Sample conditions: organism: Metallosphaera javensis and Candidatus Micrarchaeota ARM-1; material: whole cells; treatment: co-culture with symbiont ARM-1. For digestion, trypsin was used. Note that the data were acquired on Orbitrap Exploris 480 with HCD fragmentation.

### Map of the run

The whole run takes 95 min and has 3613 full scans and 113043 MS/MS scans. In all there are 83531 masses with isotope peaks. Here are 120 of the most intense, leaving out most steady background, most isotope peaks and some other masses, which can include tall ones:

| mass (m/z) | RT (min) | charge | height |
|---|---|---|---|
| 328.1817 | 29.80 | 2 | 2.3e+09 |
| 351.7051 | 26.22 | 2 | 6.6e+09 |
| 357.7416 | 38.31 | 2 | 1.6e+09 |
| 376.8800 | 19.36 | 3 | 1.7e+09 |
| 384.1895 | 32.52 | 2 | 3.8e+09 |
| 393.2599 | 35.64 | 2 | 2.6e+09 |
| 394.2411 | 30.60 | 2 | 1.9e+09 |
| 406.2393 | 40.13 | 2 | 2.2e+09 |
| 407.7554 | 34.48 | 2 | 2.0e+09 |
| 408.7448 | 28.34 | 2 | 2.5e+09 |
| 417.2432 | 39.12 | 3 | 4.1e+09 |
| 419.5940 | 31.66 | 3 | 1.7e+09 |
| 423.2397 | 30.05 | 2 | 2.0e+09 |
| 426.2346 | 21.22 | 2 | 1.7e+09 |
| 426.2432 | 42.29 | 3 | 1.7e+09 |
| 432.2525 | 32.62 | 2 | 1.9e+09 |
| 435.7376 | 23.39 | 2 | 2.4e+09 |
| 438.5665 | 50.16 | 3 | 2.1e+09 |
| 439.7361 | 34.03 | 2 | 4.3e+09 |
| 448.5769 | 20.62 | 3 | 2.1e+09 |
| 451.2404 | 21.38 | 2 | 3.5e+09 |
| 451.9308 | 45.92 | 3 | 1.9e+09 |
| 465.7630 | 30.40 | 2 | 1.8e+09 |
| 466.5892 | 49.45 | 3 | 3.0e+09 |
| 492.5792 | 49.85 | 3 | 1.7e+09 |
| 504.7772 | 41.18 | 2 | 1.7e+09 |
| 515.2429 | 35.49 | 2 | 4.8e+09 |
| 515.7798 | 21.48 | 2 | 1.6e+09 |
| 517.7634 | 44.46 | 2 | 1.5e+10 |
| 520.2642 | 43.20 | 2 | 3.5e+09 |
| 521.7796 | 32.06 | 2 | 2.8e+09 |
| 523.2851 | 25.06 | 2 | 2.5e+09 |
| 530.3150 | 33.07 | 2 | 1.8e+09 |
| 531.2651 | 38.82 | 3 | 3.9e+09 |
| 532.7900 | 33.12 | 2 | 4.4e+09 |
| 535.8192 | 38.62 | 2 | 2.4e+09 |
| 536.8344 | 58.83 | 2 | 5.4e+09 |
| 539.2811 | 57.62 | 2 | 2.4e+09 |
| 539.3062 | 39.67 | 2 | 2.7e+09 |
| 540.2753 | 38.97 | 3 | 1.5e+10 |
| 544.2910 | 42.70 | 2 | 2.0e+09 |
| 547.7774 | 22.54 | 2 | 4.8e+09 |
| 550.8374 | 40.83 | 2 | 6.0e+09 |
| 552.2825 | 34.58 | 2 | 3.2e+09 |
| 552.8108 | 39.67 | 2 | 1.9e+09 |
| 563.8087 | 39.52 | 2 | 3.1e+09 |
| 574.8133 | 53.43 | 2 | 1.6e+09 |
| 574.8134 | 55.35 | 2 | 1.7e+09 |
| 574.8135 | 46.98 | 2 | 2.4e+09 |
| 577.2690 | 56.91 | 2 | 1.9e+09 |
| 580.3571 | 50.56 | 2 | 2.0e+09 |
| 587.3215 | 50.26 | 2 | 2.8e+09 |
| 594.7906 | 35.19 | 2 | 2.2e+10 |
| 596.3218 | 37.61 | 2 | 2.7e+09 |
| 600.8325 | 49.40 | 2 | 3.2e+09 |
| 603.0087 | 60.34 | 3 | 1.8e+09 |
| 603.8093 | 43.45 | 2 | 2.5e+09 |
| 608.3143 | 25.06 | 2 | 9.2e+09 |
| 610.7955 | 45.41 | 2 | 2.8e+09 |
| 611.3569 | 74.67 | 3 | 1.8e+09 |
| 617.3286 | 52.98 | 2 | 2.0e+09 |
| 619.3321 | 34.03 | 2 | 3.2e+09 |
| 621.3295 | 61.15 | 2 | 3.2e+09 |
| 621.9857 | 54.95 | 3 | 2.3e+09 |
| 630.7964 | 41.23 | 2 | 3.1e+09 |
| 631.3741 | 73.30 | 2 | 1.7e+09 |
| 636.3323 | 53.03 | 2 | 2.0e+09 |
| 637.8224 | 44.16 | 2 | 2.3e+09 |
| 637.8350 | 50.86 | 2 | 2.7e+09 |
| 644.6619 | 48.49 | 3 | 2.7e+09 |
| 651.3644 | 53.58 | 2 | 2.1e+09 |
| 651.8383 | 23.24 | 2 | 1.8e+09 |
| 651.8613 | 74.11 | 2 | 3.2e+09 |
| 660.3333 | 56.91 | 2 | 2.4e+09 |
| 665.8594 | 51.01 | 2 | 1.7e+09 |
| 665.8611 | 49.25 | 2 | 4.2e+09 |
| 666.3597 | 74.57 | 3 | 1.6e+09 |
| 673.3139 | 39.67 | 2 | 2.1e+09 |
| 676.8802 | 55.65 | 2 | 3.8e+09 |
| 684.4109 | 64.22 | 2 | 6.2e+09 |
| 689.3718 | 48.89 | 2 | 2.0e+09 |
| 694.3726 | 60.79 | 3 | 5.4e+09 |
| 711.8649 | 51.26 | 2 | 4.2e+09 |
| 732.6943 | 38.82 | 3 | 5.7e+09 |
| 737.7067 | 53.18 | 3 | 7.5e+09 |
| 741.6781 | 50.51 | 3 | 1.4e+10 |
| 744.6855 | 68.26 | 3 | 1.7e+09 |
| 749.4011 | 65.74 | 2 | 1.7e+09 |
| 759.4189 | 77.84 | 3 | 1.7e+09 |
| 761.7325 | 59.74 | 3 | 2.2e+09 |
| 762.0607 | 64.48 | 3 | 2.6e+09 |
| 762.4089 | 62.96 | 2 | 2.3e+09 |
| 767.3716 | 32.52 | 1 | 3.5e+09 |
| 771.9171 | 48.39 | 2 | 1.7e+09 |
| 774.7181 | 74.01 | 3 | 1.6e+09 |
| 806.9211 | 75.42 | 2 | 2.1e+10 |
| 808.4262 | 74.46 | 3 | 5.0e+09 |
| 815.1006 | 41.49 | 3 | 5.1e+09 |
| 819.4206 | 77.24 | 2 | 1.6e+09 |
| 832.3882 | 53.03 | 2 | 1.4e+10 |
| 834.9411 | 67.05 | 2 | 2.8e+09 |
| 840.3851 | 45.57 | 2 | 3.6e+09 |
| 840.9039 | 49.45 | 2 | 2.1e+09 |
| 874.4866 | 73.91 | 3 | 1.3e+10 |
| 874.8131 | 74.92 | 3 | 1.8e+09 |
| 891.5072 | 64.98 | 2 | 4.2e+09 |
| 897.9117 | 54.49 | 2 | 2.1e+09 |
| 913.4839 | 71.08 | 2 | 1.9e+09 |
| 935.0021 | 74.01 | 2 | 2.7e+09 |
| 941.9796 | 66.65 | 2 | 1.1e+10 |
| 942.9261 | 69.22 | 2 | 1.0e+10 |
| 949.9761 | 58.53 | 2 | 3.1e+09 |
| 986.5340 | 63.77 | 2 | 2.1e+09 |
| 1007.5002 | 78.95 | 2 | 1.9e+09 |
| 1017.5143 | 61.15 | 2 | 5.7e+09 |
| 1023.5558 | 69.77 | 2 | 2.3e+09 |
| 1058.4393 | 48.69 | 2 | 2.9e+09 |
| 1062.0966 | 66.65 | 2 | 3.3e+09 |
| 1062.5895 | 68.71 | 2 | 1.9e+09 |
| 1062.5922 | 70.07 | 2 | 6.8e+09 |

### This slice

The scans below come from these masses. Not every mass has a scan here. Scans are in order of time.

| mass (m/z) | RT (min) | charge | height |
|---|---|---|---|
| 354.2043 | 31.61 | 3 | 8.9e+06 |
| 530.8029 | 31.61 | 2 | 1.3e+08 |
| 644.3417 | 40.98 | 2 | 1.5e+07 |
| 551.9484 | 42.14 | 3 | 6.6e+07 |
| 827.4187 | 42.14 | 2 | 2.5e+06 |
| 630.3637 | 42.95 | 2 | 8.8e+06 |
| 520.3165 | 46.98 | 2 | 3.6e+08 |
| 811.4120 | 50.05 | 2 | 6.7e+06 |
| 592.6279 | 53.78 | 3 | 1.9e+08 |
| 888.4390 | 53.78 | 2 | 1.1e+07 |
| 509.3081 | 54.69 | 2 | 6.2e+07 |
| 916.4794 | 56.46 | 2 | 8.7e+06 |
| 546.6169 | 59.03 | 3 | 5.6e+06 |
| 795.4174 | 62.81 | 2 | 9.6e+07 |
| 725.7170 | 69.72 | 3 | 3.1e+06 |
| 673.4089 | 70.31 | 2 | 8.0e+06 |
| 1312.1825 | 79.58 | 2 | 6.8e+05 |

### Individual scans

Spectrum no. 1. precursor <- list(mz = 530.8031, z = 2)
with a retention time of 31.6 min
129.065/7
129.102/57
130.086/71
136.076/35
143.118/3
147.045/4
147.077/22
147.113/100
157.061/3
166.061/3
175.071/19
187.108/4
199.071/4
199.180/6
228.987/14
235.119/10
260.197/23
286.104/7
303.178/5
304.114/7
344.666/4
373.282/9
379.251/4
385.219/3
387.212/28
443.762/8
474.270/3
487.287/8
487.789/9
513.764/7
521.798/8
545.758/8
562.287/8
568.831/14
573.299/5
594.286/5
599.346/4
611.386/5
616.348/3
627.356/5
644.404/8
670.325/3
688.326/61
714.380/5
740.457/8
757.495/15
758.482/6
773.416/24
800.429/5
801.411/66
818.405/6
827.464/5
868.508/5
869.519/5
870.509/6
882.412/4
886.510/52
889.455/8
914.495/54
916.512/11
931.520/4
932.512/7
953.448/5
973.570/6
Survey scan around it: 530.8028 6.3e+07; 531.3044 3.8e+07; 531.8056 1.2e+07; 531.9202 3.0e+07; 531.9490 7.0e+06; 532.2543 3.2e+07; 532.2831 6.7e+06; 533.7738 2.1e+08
Sequence: SSEIRDLLK
Est. probability: 99%
Peak identities: 147.11: y1; 260.20: y2; 373.28: y3; 644.40: y5; 757.50: y6; 379.25: y6^2; 973.57: y8; 487.29: y8^2; 175.07: b2; 304.11: b3; 573.30: b5; 688.33: b6; 344.67: b6^2; 801.41: b7; 914.50: b8; 129.10: y1-18; 130.09: y1-17; 157.06: b2-18; 286.10: b3-18; 147.08: a2; 773.42: a7; 521.80: p-18^2; 385.22: internal IRD; 487.79: y8^2 iso1

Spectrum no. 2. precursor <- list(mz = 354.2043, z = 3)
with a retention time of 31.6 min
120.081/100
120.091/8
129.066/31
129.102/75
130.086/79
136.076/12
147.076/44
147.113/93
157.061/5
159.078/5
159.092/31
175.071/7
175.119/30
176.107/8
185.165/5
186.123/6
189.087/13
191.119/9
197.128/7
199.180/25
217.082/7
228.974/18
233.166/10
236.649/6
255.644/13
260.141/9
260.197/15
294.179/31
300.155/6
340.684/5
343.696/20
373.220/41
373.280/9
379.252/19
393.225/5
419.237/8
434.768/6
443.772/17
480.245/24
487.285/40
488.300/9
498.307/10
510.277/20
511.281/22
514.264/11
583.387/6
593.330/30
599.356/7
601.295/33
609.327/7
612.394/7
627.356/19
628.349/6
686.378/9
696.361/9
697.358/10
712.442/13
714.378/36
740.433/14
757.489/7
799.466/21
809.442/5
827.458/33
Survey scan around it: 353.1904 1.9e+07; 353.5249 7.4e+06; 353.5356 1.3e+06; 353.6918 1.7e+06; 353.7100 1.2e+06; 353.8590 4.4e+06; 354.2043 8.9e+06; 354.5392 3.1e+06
Same neutral mass as scan 1, in a different charge state and at about the same time. Recurring here: scan 1's b2, y1, y2, y3, y6, y6^2 and y8^2.
Sequence: SSEIRDLLK
Est. probability: 99%
Peak identities: 147.11: y1; 260.20: y2; 373.28: y3; 488.30: y4; 757.49: y6; 379.25: y6^2; 443.77: y7^2; 487.29: y8^2; 175.07: b2; 129.10: y1-18; 130.09: y1-17; 434.77: y7-18^2; 157.06: b2-18; 147.08: a2; 498.31: internal IRDL; 514.26: internal EIRD

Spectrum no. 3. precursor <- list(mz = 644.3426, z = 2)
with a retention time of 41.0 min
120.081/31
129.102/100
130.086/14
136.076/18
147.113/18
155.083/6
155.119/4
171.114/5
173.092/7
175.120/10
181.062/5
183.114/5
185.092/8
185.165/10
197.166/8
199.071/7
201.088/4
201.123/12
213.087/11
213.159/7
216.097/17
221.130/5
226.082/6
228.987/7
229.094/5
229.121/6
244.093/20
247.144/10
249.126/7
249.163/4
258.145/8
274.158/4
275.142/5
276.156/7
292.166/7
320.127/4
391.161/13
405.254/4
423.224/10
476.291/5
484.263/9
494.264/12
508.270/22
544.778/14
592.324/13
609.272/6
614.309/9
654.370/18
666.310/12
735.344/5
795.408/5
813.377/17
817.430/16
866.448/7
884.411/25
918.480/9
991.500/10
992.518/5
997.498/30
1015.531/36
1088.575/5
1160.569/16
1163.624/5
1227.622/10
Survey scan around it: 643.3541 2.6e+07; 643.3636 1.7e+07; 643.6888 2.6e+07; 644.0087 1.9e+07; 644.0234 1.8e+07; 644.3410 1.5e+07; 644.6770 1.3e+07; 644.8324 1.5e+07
Sequence: no reliable match

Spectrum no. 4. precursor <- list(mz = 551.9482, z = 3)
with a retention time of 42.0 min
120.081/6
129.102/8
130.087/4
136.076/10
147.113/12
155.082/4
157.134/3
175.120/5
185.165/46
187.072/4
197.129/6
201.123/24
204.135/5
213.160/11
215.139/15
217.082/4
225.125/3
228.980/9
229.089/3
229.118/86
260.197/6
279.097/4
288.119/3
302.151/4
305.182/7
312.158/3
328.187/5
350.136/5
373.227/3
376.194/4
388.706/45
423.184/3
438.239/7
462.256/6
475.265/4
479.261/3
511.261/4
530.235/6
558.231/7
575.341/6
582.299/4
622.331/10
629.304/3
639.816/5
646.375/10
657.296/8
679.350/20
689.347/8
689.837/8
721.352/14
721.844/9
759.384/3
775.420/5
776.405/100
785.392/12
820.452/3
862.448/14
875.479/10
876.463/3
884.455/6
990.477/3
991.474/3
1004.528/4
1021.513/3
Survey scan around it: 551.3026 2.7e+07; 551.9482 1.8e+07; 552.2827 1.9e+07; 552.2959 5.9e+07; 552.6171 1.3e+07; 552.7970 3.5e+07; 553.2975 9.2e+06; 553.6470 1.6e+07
Sequence: LVYDAAHVYGLM[Oxidation]TGK
Est. probability: 99%
Peak identities: 147.11: y1; 204.14: y2; 305.18: y3; 622.33: y6; 785.39: y7; 884.46: y8; 1021.51: y9; 511.26: y9^2; 582.30: y11^2; 639.82: y12^2; 721.35: y13^2; 213.16: b2; 129.10: y1-18; 130.09: y1-17; 479.26: y9-64^2; 689.35: y13-64^2; 185.17: a2; 350.14: internal YDA; 136.08: Imm-Y

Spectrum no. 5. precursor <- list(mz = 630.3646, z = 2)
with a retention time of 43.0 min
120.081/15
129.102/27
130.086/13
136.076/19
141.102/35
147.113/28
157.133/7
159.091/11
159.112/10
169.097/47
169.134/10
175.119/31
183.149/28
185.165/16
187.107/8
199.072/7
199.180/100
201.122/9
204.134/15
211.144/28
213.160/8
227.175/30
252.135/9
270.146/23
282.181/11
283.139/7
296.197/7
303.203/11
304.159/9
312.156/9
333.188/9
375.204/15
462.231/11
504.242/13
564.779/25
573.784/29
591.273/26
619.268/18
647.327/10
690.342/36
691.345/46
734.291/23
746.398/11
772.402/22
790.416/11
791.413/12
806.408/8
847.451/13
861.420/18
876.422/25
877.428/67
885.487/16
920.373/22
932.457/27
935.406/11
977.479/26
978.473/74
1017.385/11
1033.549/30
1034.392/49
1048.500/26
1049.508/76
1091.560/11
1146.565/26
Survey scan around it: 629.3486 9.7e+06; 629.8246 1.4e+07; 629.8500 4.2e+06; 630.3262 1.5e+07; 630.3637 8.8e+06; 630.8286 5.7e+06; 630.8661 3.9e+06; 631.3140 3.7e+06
Sequence: LISVESTNIVGK
Est. probability: 80%
Peak identities: 147.11: y1; 204.13: y2; 303.20: y3; 847.45: y8; 1033.55: y10; 227.18: b2; 129.10: y1-18; 130.09: y1-17; 187.11: y2-17; 296.20: b3-18; 199.18: a2

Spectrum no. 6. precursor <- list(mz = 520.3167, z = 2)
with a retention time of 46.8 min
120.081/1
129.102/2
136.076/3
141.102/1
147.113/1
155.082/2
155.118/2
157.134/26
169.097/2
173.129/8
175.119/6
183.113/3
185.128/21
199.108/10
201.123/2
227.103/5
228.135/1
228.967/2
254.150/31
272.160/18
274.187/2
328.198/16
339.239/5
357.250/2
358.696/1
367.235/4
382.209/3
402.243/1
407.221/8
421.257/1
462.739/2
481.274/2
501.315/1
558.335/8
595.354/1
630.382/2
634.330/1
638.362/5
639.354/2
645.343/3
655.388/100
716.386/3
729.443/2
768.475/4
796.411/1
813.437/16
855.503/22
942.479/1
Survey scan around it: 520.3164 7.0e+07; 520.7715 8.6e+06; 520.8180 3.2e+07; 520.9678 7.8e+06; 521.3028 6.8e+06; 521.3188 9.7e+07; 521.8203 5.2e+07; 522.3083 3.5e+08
Sequence: ALSIPGVQVR
Est. probability: 99%
Peak identities: 175.12: y1; 274.19: y2; 402.24: y3; 501.32: y4; 558.34: y5; 655.39: y6; 328.20: y6^2; 768.48: y7; 855.50: y8; 185.13: b2; 272.16: b3; 638.36: y6-17; 254.15: b3-18; 367.24: b4-18; 157.13: a2; 155.08: internal PG; 173.13: internal LS-28; 183.11: internal LS-18; 201.12: internal LS; 228.14: internal VQ; 382.21: internal PGVQ; 481.27: internal PGVQV

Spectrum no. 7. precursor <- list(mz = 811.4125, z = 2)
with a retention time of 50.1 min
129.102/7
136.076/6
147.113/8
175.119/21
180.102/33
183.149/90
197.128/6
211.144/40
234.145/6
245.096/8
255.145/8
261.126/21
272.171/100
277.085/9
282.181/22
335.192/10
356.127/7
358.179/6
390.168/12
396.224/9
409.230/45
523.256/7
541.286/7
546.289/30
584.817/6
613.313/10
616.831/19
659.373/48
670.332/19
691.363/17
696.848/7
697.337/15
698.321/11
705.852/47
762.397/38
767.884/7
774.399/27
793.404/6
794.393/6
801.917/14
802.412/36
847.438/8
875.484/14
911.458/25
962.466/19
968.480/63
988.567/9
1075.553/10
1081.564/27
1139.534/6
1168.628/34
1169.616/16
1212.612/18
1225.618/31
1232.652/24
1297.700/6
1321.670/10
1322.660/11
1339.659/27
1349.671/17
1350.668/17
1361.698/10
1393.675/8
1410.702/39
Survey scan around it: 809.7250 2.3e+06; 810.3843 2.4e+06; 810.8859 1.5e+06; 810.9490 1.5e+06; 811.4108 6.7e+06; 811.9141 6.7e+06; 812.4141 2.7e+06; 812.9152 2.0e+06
Sequence: IM[Oxidation]EPM[Oxidation]LLAGEGITSK
Est. probability: 99%
Peak identities: 147.11: y1; 234.15: y2; 335.19: y3; 691.36: y7; 762.40: y8; 875.48: y9; 988.57: y10; 1232.65: y12; 616.83: y12^2; 1361.70: y13; 261.13: b2; 390.17: b3; 129.10: y1-18; 1297.70: y13-64; 197.13: b2-64; 802.41: p-18^2

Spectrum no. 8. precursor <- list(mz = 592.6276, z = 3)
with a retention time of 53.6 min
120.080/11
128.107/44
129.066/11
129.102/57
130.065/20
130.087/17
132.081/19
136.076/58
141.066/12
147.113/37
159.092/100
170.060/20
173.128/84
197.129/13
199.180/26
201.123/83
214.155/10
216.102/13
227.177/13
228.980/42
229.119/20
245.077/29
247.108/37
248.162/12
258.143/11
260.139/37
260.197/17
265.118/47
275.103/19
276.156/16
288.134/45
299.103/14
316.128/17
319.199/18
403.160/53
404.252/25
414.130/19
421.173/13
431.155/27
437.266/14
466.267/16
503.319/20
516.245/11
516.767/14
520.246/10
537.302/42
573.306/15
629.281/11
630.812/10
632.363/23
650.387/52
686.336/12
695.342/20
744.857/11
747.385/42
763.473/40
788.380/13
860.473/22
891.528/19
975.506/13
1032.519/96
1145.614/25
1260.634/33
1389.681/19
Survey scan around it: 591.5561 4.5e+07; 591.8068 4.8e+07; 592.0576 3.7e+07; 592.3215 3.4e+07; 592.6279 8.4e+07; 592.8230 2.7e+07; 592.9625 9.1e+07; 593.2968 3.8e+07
Sequence: VTWEDIGDLDEVKEK
Est. probability: 98%
Peak identities: 147.11: y1; 276.16: y2; 404.25: y3; 503.32: y4; 632.36: y5; 747.39: y6; 860.47: y7; 975.51: y8; 1032.52: y9; 516.77: y9^2; 1145.61: y10; 573.31: y10^2; 1260.63: y11; 1389.68: y12; 695.34: y12^2; 788.38: y13^2; 201.12: b2; 516.25: b4; 129.10: y1-18; 130.09: y1-17; 258.14: y2-18; 686.34: y12-18^2; 173.13: a2; 229.12: internal DI; 245.08: internal ED; 260.14: internal TW-28; 288.13: internal TW; 316.13: internal WE; 431.16: internal WED; 159.09: Imm-W

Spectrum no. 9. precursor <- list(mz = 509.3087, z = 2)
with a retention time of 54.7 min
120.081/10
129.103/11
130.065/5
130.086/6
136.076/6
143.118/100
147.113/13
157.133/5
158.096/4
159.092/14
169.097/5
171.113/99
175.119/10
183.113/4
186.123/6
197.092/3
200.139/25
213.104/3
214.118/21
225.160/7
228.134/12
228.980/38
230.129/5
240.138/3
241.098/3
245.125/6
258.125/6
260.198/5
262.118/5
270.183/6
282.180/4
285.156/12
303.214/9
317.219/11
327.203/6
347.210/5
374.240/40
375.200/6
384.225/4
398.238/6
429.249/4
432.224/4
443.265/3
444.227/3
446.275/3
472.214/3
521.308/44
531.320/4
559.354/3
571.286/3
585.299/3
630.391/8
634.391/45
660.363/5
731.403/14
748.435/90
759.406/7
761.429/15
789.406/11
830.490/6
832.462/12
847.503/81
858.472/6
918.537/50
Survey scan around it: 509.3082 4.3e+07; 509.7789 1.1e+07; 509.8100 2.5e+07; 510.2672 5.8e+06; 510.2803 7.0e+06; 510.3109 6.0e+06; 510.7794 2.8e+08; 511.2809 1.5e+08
Sequence: VAVNLFGGLK
Est. probability: 99%
Peak identities: 147.11: y1; 260.20: y2; 317.22: y3; 374.24: y4; 521.31: y5; 634.39: y6; 748.44: y7; 847.50: y8; 918.54: y9; 171.11: b2; 270.18: b3; 384.23: b4; 129.10: y1-18; 130.09: y1-17; 731.40: y7-17; 143.12: a2; 186.12: internal VN-28; 200.14: internal NL-28; 214.12: internal VN; 228.13: internal NL; 262.12: internal FGG; 285.16: internal AVN; 327.20: internal VNL; 375.20: internal NLF; 398.24: internal AVNL; 432.22: internal NLFG; 120.08: Imm-F

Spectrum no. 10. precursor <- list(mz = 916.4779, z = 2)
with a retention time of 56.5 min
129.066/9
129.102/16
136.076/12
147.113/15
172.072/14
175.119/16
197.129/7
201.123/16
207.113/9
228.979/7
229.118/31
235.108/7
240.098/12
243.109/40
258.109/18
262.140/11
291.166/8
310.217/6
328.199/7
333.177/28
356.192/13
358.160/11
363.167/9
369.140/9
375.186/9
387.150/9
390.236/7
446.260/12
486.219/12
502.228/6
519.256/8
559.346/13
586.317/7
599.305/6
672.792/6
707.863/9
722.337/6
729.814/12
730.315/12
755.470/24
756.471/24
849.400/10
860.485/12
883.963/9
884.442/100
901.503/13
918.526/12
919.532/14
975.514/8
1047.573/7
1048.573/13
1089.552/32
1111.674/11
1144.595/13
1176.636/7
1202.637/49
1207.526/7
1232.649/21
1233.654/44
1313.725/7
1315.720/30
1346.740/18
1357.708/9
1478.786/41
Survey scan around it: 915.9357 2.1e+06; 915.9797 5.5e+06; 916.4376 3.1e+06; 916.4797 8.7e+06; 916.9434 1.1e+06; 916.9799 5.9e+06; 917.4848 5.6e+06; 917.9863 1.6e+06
Sequence: VEEQLGQEYPILIGDK via the M+1 peak
Est. probability: 98%
Peak identities: 147.11: y1; 262.14: y2; 755.47: y7; 918.53: y8; 1047.57: y9; 1232.65: y11; 229.12: b2; 358.16: b3; 486.22: b4; 599.31: b5; 129.10: y1-18; 901.50: y8-17; 201.12: a2; 136.08: Imm-Y; 756.47: y7 iso1; 919.53: y8 iso1; 1048.57: y9 iso1; 1233.65: y11 iso1

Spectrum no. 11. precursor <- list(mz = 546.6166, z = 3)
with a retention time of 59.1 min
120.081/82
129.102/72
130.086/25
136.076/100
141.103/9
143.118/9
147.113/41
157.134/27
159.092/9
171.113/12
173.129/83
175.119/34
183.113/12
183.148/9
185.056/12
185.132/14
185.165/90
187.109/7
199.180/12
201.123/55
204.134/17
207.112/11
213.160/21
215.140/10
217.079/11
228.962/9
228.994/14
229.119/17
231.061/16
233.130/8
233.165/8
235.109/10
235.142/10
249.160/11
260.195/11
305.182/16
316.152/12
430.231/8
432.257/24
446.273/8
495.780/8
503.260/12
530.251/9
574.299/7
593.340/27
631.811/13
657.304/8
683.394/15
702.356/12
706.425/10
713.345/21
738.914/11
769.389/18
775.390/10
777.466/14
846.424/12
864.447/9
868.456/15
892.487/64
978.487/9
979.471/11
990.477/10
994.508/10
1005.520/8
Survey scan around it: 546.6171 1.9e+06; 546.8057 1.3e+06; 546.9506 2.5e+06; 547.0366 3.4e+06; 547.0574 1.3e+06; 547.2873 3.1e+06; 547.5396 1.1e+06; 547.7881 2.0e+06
Against scan 4, the neutral mass is about 15.99 Da lighter. Recurring here: scan 4's b2, y1, y2 and y3. Shifted by that mass, divided by the ion's charge: scan 4's y7 to 769.39, y8 to 868.46, y9 to 1005.52, y9^2 to 503.26, y11^2 to 574.30.
Sequence: LVYDAAHVYGLMTGK
Est. probability: 99%
Peak identities: 147.11: y1; 204.13: y2; 305.18: y3; 769.39: y7; 868.46: y8; 1005.52: y9; 503.26: y9^2; 574.30: y11^2; 631.81: y12^2; 713.35: y13^2; 213.16: b2; 129.10: y1-18; 130.09: y1-17; 187.11: y2-17; 185.17: a2; 136.08: Imm-Y

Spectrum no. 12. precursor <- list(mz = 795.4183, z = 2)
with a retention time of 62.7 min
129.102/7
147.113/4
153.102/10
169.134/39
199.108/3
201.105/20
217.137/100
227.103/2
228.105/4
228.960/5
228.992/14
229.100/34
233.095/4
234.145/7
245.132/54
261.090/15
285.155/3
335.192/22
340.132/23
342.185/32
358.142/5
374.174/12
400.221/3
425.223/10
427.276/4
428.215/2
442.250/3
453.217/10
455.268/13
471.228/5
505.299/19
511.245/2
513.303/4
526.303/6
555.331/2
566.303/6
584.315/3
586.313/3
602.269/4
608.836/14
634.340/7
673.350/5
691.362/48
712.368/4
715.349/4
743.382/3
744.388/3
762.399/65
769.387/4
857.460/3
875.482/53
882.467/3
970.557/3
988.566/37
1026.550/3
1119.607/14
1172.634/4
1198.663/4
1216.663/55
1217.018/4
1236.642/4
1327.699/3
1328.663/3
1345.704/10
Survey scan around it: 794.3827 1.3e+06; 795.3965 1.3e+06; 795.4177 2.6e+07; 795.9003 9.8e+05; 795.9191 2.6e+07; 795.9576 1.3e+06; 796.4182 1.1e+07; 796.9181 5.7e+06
Relative to scan 7, this peptide measures about 31.99 Da lighter. Shared peaks include scan 7's y1, y2, y3, y7, y8, y9 and y10.
Sequence: IMEPMLLAGEGITSK
Est. probability: 99%
Peak identities: 147.11: y1; 234.15: y2; 335.19: y3; 505.30: y5; 634.34: y6; 691.36: y7; 762.40: y8; 875.48: y9; 988.57: y10; 1119.61: y11; 1216.66: y12; 608.84: y12^2; 1345.70: y13; 673.35: y13^2; 245.13: b2; 374.17: b3; 471.23: b4; 602.27: b5; 715.35: b6; 129.10: y1-18; 744.39: y8-18; 970.56: y10-18; 1327.70: y13-18; 453.22: b4-18; 217.14: a2; 199.11: internal EP-28; 201.11: internal PM-28; 227.10: internal EP; 229.10: internal PM; 233.10: internal ME-28; 261.09: internal ME; 340.13: internal MEP-18; 342.19: internal PML; 358.14: internal MEP; 455.27: internal PMLL; 526.30: internal PMLLA

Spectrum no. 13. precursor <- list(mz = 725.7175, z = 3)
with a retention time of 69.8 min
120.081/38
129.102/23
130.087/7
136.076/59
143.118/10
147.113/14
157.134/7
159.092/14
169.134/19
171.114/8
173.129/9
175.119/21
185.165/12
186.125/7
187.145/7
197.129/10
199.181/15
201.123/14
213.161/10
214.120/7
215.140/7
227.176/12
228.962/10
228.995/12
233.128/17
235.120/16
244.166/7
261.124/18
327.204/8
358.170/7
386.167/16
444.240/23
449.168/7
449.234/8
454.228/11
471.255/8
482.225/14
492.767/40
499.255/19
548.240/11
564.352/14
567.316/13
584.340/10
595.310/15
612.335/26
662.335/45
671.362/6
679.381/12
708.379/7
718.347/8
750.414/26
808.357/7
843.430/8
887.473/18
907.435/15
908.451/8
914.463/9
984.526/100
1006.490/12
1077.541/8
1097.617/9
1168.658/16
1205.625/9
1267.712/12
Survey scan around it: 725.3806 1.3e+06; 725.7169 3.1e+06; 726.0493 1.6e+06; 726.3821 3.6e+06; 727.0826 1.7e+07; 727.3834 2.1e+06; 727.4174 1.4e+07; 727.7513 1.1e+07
Sequence: YPVGLM[Oxidation]DVIAIPHADLYLR via the M+3 peak
Est. probability: 90%
Peak identities: 175.12: y1; 564.35: y4; 679.38: y5; 750.41: y6; 887.47: y7; 444.24: y7^2; 984.53: y8; 492.77: y8^2; 1097.62: y9; 1168.66: y10; 261.12: b2; 233.13: a2; 136.08: Imm-Y

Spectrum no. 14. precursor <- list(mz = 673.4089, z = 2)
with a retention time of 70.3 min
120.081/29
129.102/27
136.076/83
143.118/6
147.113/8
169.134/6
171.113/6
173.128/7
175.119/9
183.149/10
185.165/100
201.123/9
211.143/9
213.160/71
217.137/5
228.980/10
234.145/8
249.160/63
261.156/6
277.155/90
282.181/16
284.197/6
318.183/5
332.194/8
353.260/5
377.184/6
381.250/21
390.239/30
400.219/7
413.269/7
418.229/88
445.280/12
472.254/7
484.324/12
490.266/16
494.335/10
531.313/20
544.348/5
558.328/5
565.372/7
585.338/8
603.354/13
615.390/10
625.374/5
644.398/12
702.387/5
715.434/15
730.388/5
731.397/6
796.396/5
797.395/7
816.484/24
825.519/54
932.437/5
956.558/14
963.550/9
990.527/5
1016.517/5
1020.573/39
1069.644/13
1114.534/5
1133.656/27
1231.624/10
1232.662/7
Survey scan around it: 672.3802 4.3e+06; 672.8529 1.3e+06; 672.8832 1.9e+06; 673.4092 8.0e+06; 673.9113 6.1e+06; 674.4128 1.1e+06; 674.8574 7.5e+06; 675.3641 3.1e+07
Sequence: IVIGFTALLPSSK
Est. probability: 99%
Peak identities: 147.11: y1; 234.15: y2; 418.23: y4; 531.31: y5; 644.40: y6; 715.43: y7; 816.48: y8; 963.55: y9; 1020.57: y10; 1133.66: y11; 213.16: b2; 129.10: y1-18; 400.22: y4-18; 558.33: y11-18^2; 185.17: a2; 318.18: internal IGF; 377.18: internal GFTA; 120.08: Imm-F

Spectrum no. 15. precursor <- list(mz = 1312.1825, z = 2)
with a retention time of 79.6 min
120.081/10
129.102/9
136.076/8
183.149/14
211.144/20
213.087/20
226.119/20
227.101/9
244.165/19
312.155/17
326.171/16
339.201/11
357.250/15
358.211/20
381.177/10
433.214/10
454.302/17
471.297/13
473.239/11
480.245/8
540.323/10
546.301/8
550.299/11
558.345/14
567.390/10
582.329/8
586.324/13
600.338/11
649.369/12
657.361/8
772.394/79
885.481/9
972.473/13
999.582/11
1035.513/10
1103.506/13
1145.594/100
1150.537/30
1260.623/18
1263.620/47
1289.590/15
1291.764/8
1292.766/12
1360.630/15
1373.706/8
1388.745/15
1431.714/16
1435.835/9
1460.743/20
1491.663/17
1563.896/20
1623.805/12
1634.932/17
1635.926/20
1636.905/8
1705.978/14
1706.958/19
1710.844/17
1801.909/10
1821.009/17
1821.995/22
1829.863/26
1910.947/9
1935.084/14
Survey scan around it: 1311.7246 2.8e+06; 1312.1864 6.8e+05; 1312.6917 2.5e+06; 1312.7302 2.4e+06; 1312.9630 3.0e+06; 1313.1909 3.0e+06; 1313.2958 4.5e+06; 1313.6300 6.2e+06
Sequence: EIPLFLSLSYSLDPYIPEISGNR
Est. probability: 99%
Peak identities: 433.21: y4; 546.30: y5; 772.39: y7; 885.48: y8; 1145.59: y10; 1260.62: y11; 1373.71: y12; 1460.74: y13; 1623.81: y14; 1710.84: y15; 1910.95: y17; 600.34: b5; 582.33: b5-18; 326.17: internal LDP; 358.21: internal PLF; 471.30: internal IPLF; 120.08: Imm-F; 136.08: Imm-Y

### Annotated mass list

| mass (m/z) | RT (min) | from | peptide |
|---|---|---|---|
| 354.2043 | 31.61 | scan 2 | SSEIRDLLK |
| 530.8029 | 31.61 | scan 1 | SSEIRDLLK |
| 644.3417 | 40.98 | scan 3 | no label |
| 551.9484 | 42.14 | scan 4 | LVYDAAHVYGLM[Oxidation]TGK |
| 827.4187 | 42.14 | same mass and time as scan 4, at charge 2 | LVYDAAHVYGLM[Oxidation]TGK |
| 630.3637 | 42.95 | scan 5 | LISVESTNIVGK (uncertain) |
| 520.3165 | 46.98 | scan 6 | ALSIPGVQVR |
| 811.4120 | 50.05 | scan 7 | IM[Oxidation]EPM[Oxidation]LLAGEGITSK |
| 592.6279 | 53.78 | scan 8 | VTWEDIGDLDEVKEK |
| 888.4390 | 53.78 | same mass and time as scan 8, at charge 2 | VTWEDIGDLDEVKEK |
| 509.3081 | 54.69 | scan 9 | VAVNLFGGLK |
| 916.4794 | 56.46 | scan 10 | VEEQLGQEYPILIGDK via the M+1 peak |
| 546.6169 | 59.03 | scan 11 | LVYDAAHVYGLMTGK |
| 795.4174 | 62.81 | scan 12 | IMEPMLLAGEGITSK |
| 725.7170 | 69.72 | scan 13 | YPVGLM[Oxidation]DVIAIPHADLYLR via the M+3 peak |
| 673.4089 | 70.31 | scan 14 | IVIGFTALLPSSK |
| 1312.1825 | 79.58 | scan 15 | EIPLFLSLSYSLDPYIPEISGNR |